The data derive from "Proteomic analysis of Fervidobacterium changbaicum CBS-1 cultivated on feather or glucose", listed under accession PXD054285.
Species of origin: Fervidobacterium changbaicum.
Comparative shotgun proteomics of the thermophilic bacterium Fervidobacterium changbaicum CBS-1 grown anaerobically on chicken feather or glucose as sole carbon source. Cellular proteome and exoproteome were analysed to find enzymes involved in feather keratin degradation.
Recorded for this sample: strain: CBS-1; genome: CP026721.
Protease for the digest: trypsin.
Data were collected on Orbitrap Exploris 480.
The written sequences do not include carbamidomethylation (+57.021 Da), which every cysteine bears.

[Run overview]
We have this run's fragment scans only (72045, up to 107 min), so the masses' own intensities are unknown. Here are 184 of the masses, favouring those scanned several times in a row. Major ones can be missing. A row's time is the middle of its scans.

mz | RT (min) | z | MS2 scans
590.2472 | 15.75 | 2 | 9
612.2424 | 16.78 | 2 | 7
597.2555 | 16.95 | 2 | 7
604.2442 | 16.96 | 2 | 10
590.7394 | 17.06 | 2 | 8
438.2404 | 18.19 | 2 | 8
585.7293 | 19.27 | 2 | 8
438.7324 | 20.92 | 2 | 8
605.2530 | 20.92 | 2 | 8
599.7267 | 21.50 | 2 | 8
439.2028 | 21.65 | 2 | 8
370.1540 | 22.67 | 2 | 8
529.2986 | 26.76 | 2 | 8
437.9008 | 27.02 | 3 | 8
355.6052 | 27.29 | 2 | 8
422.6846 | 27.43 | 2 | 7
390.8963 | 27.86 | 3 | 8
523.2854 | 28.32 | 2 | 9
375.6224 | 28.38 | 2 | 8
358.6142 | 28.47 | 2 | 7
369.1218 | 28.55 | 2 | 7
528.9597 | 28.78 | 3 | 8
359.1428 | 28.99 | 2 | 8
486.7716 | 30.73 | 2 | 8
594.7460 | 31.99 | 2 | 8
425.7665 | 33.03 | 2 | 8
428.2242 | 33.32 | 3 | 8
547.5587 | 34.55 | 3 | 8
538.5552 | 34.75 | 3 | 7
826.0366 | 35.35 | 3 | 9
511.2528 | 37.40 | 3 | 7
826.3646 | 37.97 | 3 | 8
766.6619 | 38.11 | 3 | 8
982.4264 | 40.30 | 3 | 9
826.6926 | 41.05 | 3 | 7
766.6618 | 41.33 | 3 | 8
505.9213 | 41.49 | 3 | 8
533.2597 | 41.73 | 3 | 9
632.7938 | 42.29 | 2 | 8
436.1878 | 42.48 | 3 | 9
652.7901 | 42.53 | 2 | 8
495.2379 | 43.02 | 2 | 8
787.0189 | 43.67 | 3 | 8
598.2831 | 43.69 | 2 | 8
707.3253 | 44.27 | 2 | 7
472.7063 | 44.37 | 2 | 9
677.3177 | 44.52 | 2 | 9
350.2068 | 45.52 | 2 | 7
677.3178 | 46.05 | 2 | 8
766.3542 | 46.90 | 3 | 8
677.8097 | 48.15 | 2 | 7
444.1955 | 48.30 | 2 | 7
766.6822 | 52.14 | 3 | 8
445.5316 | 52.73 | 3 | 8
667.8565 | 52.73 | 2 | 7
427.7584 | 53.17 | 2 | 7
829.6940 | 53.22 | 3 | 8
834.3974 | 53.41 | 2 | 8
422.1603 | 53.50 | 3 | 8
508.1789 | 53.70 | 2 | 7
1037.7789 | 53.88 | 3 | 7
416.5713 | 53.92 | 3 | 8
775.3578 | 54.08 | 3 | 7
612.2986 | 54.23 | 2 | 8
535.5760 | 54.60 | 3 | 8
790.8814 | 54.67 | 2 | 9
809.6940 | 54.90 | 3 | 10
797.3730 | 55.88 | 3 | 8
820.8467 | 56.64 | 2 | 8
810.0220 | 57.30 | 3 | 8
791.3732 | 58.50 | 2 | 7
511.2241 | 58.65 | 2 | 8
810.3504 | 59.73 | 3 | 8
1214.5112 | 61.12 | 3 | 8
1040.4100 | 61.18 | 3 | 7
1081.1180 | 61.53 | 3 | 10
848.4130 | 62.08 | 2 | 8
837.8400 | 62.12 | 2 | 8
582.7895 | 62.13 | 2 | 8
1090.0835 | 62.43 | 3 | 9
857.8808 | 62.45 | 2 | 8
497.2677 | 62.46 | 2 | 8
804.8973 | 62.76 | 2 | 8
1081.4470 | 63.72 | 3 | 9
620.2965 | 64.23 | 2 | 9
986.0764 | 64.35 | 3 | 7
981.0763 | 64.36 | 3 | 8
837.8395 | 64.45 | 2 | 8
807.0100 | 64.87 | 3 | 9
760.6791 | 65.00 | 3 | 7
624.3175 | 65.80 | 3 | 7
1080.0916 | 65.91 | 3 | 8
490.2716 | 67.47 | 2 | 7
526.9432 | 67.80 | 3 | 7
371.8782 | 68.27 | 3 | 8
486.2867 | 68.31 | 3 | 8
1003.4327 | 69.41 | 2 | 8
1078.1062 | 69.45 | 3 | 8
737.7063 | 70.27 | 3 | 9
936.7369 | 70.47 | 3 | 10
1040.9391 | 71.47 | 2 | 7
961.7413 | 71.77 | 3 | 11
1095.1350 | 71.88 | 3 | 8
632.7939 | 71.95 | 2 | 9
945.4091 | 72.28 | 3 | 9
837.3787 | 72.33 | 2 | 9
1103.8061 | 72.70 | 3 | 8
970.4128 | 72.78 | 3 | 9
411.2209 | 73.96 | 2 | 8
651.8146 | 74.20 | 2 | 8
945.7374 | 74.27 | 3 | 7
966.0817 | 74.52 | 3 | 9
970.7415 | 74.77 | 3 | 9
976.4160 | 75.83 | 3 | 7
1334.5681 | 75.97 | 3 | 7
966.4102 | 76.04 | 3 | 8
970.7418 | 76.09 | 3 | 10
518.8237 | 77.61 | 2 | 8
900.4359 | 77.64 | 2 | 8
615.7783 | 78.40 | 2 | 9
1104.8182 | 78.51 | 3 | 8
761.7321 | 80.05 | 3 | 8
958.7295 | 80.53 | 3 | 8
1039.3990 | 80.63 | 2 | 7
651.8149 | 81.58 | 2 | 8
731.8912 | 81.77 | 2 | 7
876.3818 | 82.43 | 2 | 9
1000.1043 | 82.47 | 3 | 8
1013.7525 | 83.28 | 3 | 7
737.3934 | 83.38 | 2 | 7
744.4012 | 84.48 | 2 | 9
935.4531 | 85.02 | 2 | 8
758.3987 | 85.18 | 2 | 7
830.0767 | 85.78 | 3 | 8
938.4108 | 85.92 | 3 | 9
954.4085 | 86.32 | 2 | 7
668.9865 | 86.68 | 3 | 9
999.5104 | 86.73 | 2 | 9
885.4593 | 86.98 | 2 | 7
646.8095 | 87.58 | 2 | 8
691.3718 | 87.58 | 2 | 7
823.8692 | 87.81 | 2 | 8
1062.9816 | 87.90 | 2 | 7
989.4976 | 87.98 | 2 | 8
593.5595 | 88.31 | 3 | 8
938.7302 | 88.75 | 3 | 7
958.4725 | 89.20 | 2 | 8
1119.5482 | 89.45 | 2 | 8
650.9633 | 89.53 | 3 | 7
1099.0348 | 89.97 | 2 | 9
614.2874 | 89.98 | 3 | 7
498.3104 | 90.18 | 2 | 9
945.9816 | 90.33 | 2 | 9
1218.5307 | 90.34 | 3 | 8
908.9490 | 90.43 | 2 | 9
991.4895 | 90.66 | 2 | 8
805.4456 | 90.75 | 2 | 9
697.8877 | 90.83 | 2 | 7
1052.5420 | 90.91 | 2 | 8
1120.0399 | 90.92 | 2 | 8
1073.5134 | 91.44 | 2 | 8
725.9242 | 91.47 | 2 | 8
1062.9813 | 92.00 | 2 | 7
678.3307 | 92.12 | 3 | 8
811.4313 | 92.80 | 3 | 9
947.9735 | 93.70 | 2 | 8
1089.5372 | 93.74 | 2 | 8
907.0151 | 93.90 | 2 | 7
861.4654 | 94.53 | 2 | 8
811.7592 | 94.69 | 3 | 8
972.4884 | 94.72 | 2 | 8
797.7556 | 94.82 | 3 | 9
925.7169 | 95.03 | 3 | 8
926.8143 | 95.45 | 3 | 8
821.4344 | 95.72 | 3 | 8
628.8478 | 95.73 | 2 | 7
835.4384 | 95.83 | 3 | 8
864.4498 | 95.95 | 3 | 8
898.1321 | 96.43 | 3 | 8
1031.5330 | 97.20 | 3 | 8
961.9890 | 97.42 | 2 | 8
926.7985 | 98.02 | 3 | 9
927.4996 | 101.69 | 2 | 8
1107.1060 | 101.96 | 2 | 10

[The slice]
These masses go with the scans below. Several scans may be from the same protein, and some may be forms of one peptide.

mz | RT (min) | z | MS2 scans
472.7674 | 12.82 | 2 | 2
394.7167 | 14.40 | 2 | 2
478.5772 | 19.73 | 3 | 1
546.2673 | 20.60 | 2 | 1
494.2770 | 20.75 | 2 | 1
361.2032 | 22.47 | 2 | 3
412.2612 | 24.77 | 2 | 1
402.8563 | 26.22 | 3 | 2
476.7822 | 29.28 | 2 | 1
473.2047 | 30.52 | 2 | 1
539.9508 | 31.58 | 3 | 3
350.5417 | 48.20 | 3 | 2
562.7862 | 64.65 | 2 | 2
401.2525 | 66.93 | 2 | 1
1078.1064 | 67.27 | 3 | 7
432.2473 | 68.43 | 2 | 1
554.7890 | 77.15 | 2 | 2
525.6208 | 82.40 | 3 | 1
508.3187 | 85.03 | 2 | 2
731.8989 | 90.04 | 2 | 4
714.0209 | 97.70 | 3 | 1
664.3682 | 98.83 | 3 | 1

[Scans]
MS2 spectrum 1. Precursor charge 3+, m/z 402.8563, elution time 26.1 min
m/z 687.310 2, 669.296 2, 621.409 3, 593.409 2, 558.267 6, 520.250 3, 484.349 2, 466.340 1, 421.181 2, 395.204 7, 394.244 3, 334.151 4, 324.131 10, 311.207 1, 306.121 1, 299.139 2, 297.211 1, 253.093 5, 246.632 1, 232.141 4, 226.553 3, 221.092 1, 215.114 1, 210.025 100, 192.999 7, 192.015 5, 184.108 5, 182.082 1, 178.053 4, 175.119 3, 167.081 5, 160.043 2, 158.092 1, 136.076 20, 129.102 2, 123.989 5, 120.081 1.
Explained peaks:
imm Y: 136.076
y1-NH3: 158.092
y1: 175.119
y2-NH3: 215.114
y2: 232.141
b2: 253.093
b3-H2O: 306.121
b3: 324.131
y3: 395.204
b4: 421.181
b5: 520.250
y4: 558.267
y5-H2O: 669.296
y5: 687.310
Proposed sequence: DHAPVEYYGR (0.99)

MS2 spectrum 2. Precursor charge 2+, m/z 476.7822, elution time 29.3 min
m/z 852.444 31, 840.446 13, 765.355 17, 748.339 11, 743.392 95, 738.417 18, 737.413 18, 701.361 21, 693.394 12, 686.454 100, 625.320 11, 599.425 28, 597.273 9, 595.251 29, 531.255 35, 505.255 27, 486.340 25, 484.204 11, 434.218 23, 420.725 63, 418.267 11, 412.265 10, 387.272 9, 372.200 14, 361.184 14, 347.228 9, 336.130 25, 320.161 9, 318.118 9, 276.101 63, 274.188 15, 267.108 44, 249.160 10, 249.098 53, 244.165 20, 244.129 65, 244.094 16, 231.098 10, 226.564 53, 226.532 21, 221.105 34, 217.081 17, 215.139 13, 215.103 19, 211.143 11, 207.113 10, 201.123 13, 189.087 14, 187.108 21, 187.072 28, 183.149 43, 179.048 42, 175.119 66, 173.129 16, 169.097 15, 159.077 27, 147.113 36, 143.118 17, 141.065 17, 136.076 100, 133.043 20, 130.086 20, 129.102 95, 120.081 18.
Explained peaks:
y1: 175.119
b2-H2O: 249.098
b2: 267.108
y2: 274.188
b3-H2O: 336.130
y3: 387.272
y7^2: 412.265
y4: 486.340
y5: 599.425
y6: 686.454
Proposed sequence: EHSIVLVR (0.99)

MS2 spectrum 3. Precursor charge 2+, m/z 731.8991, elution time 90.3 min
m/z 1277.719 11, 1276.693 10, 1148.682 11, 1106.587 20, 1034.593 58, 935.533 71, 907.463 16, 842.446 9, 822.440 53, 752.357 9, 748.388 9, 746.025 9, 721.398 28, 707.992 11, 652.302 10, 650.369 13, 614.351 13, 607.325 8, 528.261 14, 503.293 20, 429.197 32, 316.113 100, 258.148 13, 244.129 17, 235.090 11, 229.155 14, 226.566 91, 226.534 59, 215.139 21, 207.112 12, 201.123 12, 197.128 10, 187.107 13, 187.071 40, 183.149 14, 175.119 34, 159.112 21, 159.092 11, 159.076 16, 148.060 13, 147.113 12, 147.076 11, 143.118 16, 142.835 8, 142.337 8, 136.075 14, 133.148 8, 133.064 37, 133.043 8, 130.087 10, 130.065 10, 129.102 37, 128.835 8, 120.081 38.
Explained peaks:
imm F: 120.081
a2: 159.076
y1: 175.119
b2: 187.071
internal IT-H2O: 197.128
internal TV: 201.123
internal IT: 215.139
b3: 316.113
b4: 429.197
y5: 503.293
b5: 528.261
y7: 721.398
y8: 822.440
y9: 935.533
y10: 1034.593
Proposed sequence: DAEIVITAFGTVAR (0.99)

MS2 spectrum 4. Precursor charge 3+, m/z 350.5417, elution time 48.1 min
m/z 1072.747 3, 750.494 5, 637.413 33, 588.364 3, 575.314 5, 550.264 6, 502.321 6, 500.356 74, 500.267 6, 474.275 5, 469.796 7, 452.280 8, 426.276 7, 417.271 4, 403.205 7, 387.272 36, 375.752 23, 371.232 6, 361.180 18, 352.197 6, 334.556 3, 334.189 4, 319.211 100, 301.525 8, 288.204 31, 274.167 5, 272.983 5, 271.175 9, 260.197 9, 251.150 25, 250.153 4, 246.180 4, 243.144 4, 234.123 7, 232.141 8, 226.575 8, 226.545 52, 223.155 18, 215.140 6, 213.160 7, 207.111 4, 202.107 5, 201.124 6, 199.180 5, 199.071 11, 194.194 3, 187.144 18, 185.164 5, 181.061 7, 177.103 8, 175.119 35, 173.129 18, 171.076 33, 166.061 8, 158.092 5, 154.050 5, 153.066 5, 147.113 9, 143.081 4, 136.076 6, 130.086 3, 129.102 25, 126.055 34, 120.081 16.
Explained peaks: nothing assigned
Proposed sequence: unknown

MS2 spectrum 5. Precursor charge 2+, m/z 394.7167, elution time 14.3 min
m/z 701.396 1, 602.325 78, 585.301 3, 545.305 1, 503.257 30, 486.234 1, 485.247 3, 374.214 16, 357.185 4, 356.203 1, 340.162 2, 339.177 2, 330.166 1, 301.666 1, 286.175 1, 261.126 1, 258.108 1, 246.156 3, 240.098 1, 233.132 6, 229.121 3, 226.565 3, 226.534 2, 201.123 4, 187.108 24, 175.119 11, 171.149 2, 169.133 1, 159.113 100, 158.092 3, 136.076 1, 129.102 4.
Explained peaks:
y1-NH3: 158.092
a2: 159.113
y1: 175.119
b2: 187.108
internal EQ-H2O: 240.098
y2: 246.156
internal EQ: 258.108
b3: 286.175
y5^2: 301.666
y3-H2O: 356.203
y3-NH3: 357.185
y3: 374.214
y4-H2O: 485.247
y4-NH3: 486.234
y4: 503.257
y5-NH3: 585.301
y5: 602.325
y6: 701.396
Proposed sequence: SVVEQAR (0.99)

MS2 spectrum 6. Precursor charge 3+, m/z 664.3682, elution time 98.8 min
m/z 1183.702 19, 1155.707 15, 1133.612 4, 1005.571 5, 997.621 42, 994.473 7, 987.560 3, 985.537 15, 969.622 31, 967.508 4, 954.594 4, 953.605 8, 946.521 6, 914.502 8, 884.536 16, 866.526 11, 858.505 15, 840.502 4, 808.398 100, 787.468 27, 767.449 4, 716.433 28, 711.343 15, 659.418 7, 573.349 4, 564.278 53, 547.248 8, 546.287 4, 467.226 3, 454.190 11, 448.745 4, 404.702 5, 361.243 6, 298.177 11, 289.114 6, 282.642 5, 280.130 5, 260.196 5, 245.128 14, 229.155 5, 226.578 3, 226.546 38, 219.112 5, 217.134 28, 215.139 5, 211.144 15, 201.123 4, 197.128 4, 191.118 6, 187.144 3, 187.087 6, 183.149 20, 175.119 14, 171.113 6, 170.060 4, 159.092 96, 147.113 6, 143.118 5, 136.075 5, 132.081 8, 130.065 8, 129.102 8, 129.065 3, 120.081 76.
Explained peaks:
imm F: 120.081
a2: 129.102
imm Y: 136.075
internal GL-CO: 143.118
imm W: 159.092
internal GL: 171.113
y1: 175.119
internal PI-CO: 183.149
internal IT-CO: 187.144
internal IT-H2O: 197.128
internal PI: 211.144
internal IT: 215.139
internal PF-CO: 217.134
internal PF: 245.128
y4^2: 282.642
y6^2: 404.702
y3: 467.226
y4-NH3: 547.248
y4: 564.278
b5: 573.349
y5: 711.343
y6: 808.398
b8-H2O: 866.526
b8: 884.536
y15^2: 946.521
a9: 969.622
y7: 994.473
b9: 997.621
a10: 1155.707
b10: 1183.702
Proposed sequence: VGLFRPITLWPFPYER (0.99)

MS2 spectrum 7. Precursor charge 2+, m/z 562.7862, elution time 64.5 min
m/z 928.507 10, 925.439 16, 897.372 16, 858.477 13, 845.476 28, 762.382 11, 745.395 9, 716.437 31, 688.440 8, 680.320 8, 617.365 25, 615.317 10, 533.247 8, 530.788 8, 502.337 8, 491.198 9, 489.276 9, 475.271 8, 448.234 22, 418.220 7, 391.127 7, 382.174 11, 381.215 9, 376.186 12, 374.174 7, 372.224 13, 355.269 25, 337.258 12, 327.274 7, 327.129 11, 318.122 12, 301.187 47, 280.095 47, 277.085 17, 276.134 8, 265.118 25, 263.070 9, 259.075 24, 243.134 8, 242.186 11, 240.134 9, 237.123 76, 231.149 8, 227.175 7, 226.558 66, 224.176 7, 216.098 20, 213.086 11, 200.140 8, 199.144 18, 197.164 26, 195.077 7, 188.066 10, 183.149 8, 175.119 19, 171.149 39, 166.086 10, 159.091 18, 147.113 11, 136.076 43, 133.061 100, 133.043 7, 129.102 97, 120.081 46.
Explained peaks:
imm F: 120.081
y1: 133.061
y2-CH4SO: 216.098
b2-H2O: 224.176
b2: 242.186
y2-NH3: 263.070
y2: 280.095
a3: 327.274
b3-H2O: 337.258
b3: 355.269
internal IFD: 376.186
y3-H2O: 391.127
b4: 502.337
p-CH4SO^2: 530.788
b5: 617.365
a6: 688.440
b6: 716.437
b7: 845.476
b8-CH4SO: 928.507
Proposed sequence: KLIFDVEM(+15.99)N (0.99)

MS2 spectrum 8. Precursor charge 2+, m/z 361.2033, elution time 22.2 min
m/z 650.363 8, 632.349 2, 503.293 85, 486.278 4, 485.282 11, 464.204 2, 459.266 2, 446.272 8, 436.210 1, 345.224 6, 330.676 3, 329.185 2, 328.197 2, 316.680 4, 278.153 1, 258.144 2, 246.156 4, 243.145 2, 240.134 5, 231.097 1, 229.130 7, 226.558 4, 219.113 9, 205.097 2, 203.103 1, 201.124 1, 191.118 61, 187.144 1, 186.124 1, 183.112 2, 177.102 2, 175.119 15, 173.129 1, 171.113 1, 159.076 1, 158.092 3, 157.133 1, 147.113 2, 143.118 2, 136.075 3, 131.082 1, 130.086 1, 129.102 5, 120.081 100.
Explained peaks:
imm F: 120.081
internal GT-CO: 131.082
internal VA-CO: 143.118
y1-NH3: 158.092
internal GT: 159.076
internal VA: 171.113
internal TV-CO: 173.129
y1: 175.119
internal FG-CO: 177.102
internal TV-H2O: 183.112
a2: 191.118
internal TV: 201.124
internal FG: 205.097
b2: 219.113
y2-NH3: 229.130
internal GTV-H2O: 240.134
y5-H2O^2: 243.145
y2: 246.156
internal GTV: 258.144
y6-H2O^2: 316.680
y3-NH3: 328.197
y3: 345.224
y4: 446.272
y5-H2O: 485.282
y5: 503.293
y6-H2O: 632.349
y6: 650.363
Proposed sequence: AFGTVAR (0.99)

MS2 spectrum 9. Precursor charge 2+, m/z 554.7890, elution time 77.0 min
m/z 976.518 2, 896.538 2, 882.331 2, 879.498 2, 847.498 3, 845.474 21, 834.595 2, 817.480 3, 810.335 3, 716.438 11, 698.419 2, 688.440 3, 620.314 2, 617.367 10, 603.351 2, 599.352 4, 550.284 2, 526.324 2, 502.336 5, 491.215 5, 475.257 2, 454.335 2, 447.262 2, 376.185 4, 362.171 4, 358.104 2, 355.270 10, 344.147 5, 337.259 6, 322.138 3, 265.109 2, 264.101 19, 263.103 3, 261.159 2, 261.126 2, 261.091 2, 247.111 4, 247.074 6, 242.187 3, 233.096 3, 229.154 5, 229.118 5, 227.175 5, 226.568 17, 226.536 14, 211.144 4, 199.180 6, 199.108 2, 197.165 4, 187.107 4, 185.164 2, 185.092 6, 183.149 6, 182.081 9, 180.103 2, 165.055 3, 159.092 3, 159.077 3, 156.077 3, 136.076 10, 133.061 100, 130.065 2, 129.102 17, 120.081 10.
Relative to scan 7, this peptide measures about 15.99 Da lighter. The peaks in common include scan 7's b2, b3, b4, b5, b6, b7 and y1. Shifted by that mass: scan 7's y2 to 264.101.
Explained peaks:
imm F: 120.081
y1: 133.061
internal LI-CO: 199.180
internal LI: 227.175
internal VE: 229.118
internal EM-CO: 233.096
b2: 242.187
y2-NH3: 247.074
internal EM: 261.091
internal IF: 261.159
internal FD: 263.103
y2: 264.101
b3-H2O: 337.259
internal DVE: 344.147
b3: 355.270
internal FDV: 362.171
internal IFD: 376.185
internal IFDV: 475.257
internal FDVE: 491.215
b4: 502.336
b5-H2O: 599.352
b5: 617.367
a6: 688.440
b6-H2O: 698.419
b6: 716.438
a7: 817.480
b7: 845.474
b8: 976.518
Proposed sequence: KLIFDVEMN (0.99)

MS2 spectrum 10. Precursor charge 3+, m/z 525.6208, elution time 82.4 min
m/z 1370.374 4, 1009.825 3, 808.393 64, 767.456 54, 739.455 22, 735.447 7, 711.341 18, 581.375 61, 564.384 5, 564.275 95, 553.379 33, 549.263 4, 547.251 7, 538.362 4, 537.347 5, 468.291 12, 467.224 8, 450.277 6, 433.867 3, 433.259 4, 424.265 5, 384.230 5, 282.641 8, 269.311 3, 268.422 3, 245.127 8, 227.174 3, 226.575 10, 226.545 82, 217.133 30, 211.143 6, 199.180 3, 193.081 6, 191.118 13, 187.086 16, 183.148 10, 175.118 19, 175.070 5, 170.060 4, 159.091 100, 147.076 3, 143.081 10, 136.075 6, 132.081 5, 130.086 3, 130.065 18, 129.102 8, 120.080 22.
Compared with scan 6, the neutral mass is about 416.24 Da lighter. Recurring here: that scan's y1, y3, y4, y4^2, y5 and y6. Moved by the same mass: that scan's b8 to 468.291 (b4 here), b9 to 581.375 (b5 here), b10 to 767.456 (b6 here).
Explained peaks:
imm F: 120.080
imm Y: 136.075
imm W: 159.091
y1: 175.118
internal PI-CO: 183.148
internal PI: 211.143
internal PF-CO: 217.133
internal PF: 245.127
y4^2: 282.641
b6^2: 384.230
b4-H2O: 450.277
y3: 467.224
b4: 468.291
y4-NH3: 547.251
a5: 553.379
y4: 564.275
b5: 581.375
y5: 711.341
a6: 739.455
b6: 767.456
y6: 808.393
Proposed sequence: RPITLWPFPYER (0.99)

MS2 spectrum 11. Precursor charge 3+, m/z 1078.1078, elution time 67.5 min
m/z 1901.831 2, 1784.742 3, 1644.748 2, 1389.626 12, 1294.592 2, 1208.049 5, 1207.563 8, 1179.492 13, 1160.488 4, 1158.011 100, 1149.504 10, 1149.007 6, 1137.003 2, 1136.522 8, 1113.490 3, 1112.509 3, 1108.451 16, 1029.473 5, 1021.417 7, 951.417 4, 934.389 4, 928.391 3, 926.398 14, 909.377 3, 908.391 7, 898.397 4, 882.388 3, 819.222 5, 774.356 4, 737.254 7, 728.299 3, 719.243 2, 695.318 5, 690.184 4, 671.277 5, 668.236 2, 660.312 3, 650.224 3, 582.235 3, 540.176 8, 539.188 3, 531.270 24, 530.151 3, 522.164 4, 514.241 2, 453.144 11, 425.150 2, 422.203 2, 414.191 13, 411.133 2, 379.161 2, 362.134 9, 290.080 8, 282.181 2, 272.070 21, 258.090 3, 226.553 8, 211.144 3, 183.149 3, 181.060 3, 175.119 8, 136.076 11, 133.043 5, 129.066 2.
Explained peaks: nothing assigned
Proposed sequence: not identified

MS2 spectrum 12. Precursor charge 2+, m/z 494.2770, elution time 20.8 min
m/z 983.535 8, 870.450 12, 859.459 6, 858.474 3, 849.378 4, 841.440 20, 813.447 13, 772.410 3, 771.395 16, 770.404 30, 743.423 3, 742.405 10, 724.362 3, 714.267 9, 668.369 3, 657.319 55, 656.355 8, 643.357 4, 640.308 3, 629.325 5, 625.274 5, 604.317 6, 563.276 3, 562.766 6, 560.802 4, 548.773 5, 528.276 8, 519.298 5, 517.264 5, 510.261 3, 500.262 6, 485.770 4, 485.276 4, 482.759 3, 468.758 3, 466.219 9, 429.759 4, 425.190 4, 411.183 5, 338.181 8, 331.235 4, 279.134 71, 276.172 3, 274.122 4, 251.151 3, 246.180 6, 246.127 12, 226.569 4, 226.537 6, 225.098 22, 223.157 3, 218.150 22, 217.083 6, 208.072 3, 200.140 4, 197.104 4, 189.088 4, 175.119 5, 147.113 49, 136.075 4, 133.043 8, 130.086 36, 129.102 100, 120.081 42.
Explained peaks:
y1-H2O: 129.102
y1-NH3: 130.086
y1: 147.113
y2-H2O: 200.140
y2: 218.150
y3: 331.235
y7^2: 429.759
p-H2O^2: 485.276
b4: 528.276
a5: 629.325
b5: 657.319
a6: 742.405
b6: 770.404
a7: 813.447
b7: 841.440
Proposed sequence: ERLEEIAK (0.95)

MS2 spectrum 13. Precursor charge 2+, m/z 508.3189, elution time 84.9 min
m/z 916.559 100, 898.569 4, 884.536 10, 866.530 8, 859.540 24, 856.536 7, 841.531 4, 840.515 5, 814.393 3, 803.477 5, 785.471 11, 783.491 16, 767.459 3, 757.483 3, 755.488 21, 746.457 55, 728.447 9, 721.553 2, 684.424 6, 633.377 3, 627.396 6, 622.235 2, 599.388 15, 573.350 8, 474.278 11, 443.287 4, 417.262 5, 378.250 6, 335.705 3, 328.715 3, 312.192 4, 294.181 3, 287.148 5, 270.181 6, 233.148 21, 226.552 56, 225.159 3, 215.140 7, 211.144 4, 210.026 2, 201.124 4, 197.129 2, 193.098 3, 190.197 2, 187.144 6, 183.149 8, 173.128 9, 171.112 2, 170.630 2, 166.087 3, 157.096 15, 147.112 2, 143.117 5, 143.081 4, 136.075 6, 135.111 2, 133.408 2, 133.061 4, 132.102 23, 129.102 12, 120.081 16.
Explained peaks:
imm F: 120.081
a2: 129.102
y1: 132.102
internal GL-CO: 143.117
b2: 157.096
internal GL: 171.112
internal PI-CO: 183.149
internal PI: 211.144
y2-H2O: 215.140
y2: 233.148
b3: 270.181
internal PIT-H2O: 294.181
internal PIT: 312.192
b6^2: 335.705
internal LFR: 417.262
y4: 443.287
b5: 573.350
y5: 599.388
y6-H2O: 728.447
y6: 746.457
a7: 755.488
b7: 783.491
y7-H2O: 841.531
a8: 856.536
y7: 859.540
b8-H2O: 866.530
b8: 884.536
y8: 916.559
Proposed sequence: VGLFRPITL (0.99)

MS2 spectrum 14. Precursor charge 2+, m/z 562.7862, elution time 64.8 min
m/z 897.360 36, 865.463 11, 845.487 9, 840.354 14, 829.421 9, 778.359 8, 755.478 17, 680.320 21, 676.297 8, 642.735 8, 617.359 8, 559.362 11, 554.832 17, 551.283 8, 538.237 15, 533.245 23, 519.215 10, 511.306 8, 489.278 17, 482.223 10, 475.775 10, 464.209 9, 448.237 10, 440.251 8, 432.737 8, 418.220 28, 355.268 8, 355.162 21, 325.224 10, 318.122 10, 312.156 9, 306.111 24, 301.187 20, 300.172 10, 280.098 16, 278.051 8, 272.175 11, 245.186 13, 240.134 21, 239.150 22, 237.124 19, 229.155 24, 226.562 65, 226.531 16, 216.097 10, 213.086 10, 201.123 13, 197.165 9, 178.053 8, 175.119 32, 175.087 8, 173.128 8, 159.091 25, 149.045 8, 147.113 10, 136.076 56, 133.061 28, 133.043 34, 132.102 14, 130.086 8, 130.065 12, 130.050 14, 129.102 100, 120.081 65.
Explained peaks:
imm F: 120.081
y1: 133.061
y2-CH4SO: 216.097
y2: 280.098
b3: 355.268
b5: 617.359
b7: 845.487
Proposed sequence: KLIFDVEM(+15.99)N (0.45); alternatively anything else (0.55)

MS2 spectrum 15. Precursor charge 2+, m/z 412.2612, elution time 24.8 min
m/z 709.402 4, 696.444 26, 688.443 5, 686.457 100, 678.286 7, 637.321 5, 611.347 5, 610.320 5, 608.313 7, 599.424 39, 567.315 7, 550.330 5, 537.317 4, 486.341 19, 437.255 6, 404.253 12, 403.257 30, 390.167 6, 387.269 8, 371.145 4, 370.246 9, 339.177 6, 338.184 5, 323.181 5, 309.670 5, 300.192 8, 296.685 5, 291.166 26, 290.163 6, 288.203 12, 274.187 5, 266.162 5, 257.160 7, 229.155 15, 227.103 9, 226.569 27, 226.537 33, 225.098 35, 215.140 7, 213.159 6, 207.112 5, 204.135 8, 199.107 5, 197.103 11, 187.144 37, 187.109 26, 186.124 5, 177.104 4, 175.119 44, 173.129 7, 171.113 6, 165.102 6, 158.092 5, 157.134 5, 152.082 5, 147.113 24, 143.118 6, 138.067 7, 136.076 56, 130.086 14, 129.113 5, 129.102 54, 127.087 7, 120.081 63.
Relative to scan 2, the neutral mass is about 129.04 Da lighter. Recurring here: scan 2's y1, y2, y3, y4, y5 and y6.
Explained peaks:
imm R: 129.113
y1-NH3: 158.092
y1: 175.119
a2: 197.103
b2: 225.098
y2-NH3: 257.160
y2: 274.187
internal SIV: 300.192
b3: 338.184
y3-NH3: 370.246
y3: 387.269
p-H2O^2: 403.257
b4: 437.255
y4: 486.341
b5: 550.330
y5: 599.424
y6: 686.457
Proposed sequence: HSIVLVR (0.99)

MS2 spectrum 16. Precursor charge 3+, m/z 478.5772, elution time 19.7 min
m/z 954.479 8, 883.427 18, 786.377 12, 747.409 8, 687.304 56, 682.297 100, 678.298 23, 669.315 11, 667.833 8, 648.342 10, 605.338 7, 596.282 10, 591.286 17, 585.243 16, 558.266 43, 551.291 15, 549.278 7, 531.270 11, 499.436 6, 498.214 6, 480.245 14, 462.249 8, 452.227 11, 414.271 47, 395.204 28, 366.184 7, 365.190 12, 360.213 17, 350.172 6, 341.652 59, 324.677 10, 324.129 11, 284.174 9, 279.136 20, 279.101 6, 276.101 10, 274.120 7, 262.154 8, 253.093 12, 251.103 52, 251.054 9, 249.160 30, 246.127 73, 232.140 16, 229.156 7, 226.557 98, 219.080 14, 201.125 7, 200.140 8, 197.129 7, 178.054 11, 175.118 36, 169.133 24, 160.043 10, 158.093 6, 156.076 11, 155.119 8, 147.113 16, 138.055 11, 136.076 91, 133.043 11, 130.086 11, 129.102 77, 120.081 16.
Relative to scan 1, the neutral mass is about 227.16 Da heavier. Shared peaks include scan 1's y1, y2, y3, y4 and y5. Moved by the same mass: that scan's b3 to 551.291 (b5 here), b4 to 648.342 (b6 here), b5 to 747.409 (b7 here).
Explained peaks:
imm Y: 136.076
y1-NH3: 158.093
y1: 175.118
y2: 232.140
internal DHA: 324.129
b6^2: 324.677
y3: 395.204
internal KDHA: 452.227
b4-H2O: 462.249
b5: 551.291
y4: 558.266
b6: 648.342
y11^2: 667.833
y5: 687.304
b7: 747.409
y6: 786.377
y7: 883.427
y8: 954.479
Proposed sequence: VKDHAPVEYYGR (0.99)

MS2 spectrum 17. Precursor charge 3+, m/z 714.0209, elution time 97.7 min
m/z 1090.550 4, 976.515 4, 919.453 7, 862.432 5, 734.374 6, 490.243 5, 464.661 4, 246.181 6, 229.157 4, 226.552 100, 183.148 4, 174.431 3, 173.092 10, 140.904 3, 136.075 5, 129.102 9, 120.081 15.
Explained peaks:
imm F: 120.081
y1-H2O: 129.102
y2-NH3: 229.157
y2: 246.181
y6: 734.374
y7: 862.432
y8: 919.453
b8: 976.515
b9: 1090.550
Proposed sequence: KLIFDVEMNMGQMLEDVK (0.90)

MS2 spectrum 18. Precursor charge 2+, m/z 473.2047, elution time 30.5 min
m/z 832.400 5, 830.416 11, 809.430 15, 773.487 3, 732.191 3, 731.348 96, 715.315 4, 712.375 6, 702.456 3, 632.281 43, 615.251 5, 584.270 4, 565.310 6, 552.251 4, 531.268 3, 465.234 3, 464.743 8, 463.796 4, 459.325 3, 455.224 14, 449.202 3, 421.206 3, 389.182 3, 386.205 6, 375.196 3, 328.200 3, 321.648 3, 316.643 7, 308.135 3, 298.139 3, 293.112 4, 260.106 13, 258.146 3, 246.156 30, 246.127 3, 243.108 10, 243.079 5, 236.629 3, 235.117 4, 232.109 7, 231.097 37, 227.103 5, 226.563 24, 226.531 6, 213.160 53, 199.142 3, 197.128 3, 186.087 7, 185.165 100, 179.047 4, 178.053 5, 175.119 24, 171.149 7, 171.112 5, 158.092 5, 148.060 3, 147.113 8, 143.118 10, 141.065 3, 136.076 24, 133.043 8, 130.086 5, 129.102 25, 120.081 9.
Explained peaks: nothing assigned
Proposed sequence: unknown

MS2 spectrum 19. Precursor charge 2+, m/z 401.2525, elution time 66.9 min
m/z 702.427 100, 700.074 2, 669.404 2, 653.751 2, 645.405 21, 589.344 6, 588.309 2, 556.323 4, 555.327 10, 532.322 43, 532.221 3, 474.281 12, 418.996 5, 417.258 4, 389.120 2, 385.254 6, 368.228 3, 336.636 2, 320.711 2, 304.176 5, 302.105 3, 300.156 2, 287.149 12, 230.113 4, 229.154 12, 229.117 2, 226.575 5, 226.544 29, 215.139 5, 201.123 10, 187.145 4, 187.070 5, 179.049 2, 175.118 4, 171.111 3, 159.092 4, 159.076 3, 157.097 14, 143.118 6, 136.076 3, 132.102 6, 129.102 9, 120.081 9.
Against scan 13, the neutral mass is about 214.13 Da lighter. The peaks in common include that scan's b2 and y1. Shifted by that mass: that scan's y4 to 229.154 (y2 here), y5 to 385.254 (y3 here), y6 to 532.322 (y4 here), y7 to 645.405 (y5 here), y8 to 702.427 (y6 here).
Explained peaks:
imm F: 120.081
a2: 129.102
y1: 132.102
internal GL-CO: 143.118
b2: 157.097
internal GL: 171.111
y2: 229.154
internal FR: 304.176
y3-NH3: 368.228
y3: 385.254
internal LFR: 417.258
internal GLFR: 474.281
y4: 532.322
b5-NH3: 556.323
y5: 645.405
y6: 702.427
Proposed sequence: VGLFRPI (0.99)

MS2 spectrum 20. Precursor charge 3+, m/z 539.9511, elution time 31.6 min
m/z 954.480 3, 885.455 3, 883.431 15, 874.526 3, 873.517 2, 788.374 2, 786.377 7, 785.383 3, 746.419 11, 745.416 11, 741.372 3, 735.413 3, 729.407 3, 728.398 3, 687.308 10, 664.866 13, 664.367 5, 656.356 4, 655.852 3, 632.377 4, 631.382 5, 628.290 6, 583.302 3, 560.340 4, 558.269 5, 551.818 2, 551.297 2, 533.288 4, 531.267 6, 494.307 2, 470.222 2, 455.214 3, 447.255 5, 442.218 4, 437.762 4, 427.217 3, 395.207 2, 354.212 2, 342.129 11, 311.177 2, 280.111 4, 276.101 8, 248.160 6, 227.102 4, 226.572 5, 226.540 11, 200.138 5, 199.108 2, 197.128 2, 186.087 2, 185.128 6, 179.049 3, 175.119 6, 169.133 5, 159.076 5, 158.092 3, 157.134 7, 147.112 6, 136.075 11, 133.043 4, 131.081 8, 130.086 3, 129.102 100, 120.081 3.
Against scan 16, the neutral mass is about 184.12 Da heavier. Recurring here: that scan's y1, y3, y4, y5, y6 and y7. Shifted by that mass: that scan's b5 to 735.413 (b7 here).
Explained peaks:
imm Y: 136.075
a2: 157.134
y1-NH3: 158.092
y1: 175.119
b2: 185.128
y3: 395.207
y7^2: 442.218
y4: 558.269
y5: 687.308
b7: 735.413
y6: 786.377
y7: 883.431
Proposed sequence: LAVKDHAPVEYYGR (0.99)
Probably mixed in: SAKPEDIKNALAQTK, charge 3, m/z 538.63; its peaks: y1 147.112, b2 159.076, y2 248.160, y4 447.255, y5 560.340, b6 628.290, b7 741.372, y7 745.416, y8 873.517

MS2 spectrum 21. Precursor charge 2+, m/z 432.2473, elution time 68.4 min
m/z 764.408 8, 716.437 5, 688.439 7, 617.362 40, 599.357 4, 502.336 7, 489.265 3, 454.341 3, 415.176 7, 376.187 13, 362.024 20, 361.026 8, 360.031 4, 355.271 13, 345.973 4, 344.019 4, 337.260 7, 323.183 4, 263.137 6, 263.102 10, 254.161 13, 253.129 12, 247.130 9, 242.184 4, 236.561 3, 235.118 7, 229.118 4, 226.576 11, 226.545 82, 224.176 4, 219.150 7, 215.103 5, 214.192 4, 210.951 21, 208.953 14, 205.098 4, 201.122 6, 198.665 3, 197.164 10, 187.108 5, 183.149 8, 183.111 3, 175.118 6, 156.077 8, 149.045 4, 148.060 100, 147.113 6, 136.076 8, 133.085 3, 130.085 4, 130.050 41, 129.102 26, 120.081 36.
Compared with scan 9, this peptide measures about 245.08 Da lighter. Shared peaks include that scan's b2, b3, b4, b5 and b6.
Explained peaks:
imm F: 120.081
y1-H2O: 130.050
y1: 148.060
internal DV-CO: 187.108
a2: 214.192
internal DV: 215.103
b2-H2O: 224.176
y2-H2O: 229.118
b2: 242.184
y2: 247.130
internal FD: 263.102
b3-H2O: 337.260
b3: 355.271
internal IFD: 376.187
b4: 502.336
b5-H2O: 599.357
b5: 617.362
a6: 688.439
b6: 716.437
Proposed sequence: KLIFDVE (0.95)

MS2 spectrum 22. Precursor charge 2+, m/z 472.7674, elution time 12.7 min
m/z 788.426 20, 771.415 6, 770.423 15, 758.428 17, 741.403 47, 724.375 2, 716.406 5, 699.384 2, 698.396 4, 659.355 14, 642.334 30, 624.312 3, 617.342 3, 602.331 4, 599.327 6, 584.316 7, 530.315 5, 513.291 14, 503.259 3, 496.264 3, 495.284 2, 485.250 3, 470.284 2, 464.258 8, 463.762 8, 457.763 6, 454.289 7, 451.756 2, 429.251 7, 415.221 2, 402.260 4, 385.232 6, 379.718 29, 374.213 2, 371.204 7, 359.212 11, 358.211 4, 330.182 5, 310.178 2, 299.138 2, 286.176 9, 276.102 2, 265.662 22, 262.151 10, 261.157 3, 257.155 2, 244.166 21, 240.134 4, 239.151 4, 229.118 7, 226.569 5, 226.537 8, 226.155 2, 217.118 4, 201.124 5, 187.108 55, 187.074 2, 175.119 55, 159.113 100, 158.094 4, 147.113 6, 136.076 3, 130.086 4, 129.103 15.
Compared with scan 5, the neutral mass is about 156.10 Da heavier. Shared peaks include scan 5's b2, b3 and y1. Shifted by that mass, divided by the ion's charge: scan 5's y2 to 402.260 (y3 here), y3 to 530.315 (y4 here), y4 to 659.355 (y5 here), y5 to 758.428 (y6 here), y5^2 to 379.718 (y6^2 here).
Explained peaks:
y1-NH3: 158.094
a2: 159.113
y1: 175.119
b2: 187.108
internal VE-CO: 201.124
internal VE: 229.118
y4^2: 265.662
b3: 286.176
y5^2: 330.182
y6-NH3^2: 371.204
y6^2: 379.718
y3-NH3: 385.232
y3: 402.260
b4: 415.221
y7^2: 429.251
p-H2O^2: 463.762
p-NH3^2: 464.258
internal EQAR: 485.250
y4-NH3: 513.291
y4: 530.315
y5-NH3: 642.334
y5: 659.355
y6-NH3: 741.403
y6: 758.428
b7: 770.423
Proposed sequence: SVVEQARR (0.99)

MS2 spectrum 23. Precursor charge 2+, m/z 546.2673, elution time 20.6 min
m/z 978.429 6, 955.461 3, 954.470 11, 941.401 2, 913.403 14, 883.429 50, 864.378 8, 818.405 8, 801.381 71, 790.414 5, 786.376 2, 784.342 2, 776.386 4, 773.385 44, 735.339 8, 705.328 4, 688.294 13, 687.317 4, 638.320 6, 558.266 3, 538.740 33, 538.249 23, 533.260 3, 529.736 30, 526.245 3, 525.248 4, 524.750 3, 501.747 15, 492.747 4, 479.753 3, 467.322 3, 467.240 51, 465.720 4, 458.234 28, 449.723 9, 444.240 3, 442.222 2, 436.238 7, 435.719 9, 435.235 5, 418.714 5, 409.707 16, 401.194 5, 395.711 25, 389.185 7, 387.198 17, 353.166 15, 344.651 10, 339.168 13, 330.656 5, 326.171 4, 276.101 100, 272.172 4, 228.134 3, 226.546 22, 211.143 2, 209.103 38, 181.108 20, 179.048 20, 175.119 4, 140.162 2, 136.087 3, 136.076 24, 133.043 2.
Against scan 1, this peptide measures about 115.03 Da lighter. The peaks in common include that scan's y1, y4 and y5. Moved by the same mass: that scan's b3 to 209.103 (b2 here).
Explained peaks:
imm Y: 136.076
y1: 175.119
a2: 181.108
b2: 209.103
y7^2: 442.222
y4: 558.266
y5: 687.317
y6: 786.376
y7: 883.429
y8: 954.470
Proposed sequence: HAPVEYYGR (0.99)

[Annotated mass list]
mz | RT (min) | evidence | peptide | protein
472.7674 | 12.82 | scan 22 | SVVEQARR | 3-methyl-2-oxobutanoate dehydrogenase subunit VorB (A0ABX5QPV0)
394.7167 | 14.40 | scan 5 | SVVEQAR | 3-methyl-2-oxobutanoate dehydrogenase subunit VorB (A0ABX5QPV0)
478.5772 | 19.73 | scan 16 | VKDHAPVEYYGR | 3-methyl-2-oxobutanoate dehydrogenase subunit VorB (A0ABX5QPV0)
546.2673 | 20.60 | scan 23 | HAPVEYYGR | 3-methyl-2-oxobutanoate dehydrogenase subunit VorB (A0ABX5QPV0)
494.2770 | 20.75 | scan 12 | ERLEEIAK | 3-methyl-2-oxobutanoate dehydrogenase subunit VorB (A0ABX5QPV0)
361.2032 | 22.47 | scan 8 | AFGTVAR | 3-methyl-2-oxobutanoate dehydrogenase subunit VorB (A0ABX5QPV0)
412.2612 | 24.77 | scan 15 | HSIVLVR | rpsL
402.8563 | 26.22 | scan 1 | DHAPVEYYGR | 3-methyl-2-oxobutanoate dehydrogenase subunit VorB (A0ABX5QPV0)
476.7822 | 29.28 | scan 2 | EHSIVLVR | rpsL
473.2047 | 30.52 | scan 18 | no label | -
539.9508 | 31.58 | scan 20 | LAVKDHAPVEYYGR | 3-methyl-2-oxobutanoate dehydrogenase subunit VorB (A0ABX5QPV0)
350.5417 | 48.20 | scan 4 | no label | -
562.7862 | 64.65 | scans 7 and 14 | KLIFDVEM(+15.99)N | 3-methyl-2-oxobutanoate dehydrogenase subunit VorB (A0ABX5QPV0)
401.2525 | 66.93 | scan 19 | VGLFRPI | 3-methyl-2-oxobutanoate dehydrogenase subunit VorB (A0ABX5QPV0)
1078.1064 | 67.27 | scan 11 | no label | -
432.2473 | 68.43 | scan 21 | KLIFDVE | 3-methyl-2-oxobutanoate dehydrogenase subunit VorB (A0ABX5QPV0)
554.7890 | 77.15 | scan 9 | KLIFDVEMN | 3-methyl-2-oxobutanoate dehydrogenase subunit VorB (A0ABX5QPV0)
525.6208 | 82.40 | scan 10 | RPITLWPFPYER | 3-methyl-2-oxobutanoate dehydrogenase subunit VorB (A0ABX5QPV0)
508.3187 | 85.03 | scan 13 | VGLFRPITL | 3-methyl-2-oxobutanoate dehydrogenase subunit VorB (A0ABX5QPV0)
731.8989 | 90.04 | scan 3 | DAEIVITAFGTVAR | 3-methyl-2-oxobutanoate dehydrogenase subunit VorB (A0ABX5QPV0)
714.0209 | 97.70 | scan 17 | KLIFDVEMNMGQMLEDVK | 3-methyl-2-oxobutanoate dehydrogenase subunit VorB (A0ABX5QPV0)
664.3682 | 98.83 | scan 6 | VGLFRPITLWPFPYER | 3-methyl-2-oxobutanoate dehydrogenase subunit VorB (A0ABX5QPV0)

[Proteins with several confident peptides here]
- Scans 1, 3, 5, 6, 7, 8, 9, 10, 12, 13, 16, 17, 19, 20, 21, 22 and 23: 16 peptides of 3-methyl-2-oxobutanoate dehydrogenase subunit VorB (CBS1_01015, A0ABX5QPV0). These scans cover residues 248-261, 265-272, 277-298 and 301-332 of its 353 residues. Scan 14 may belong here too.
- Scans 2 and 15: 2 peptides of Small ribosomal subunit protein uS12 (rpsL, A0ABX5QSE3). These scans cover residues 76-83 of its 134 residues.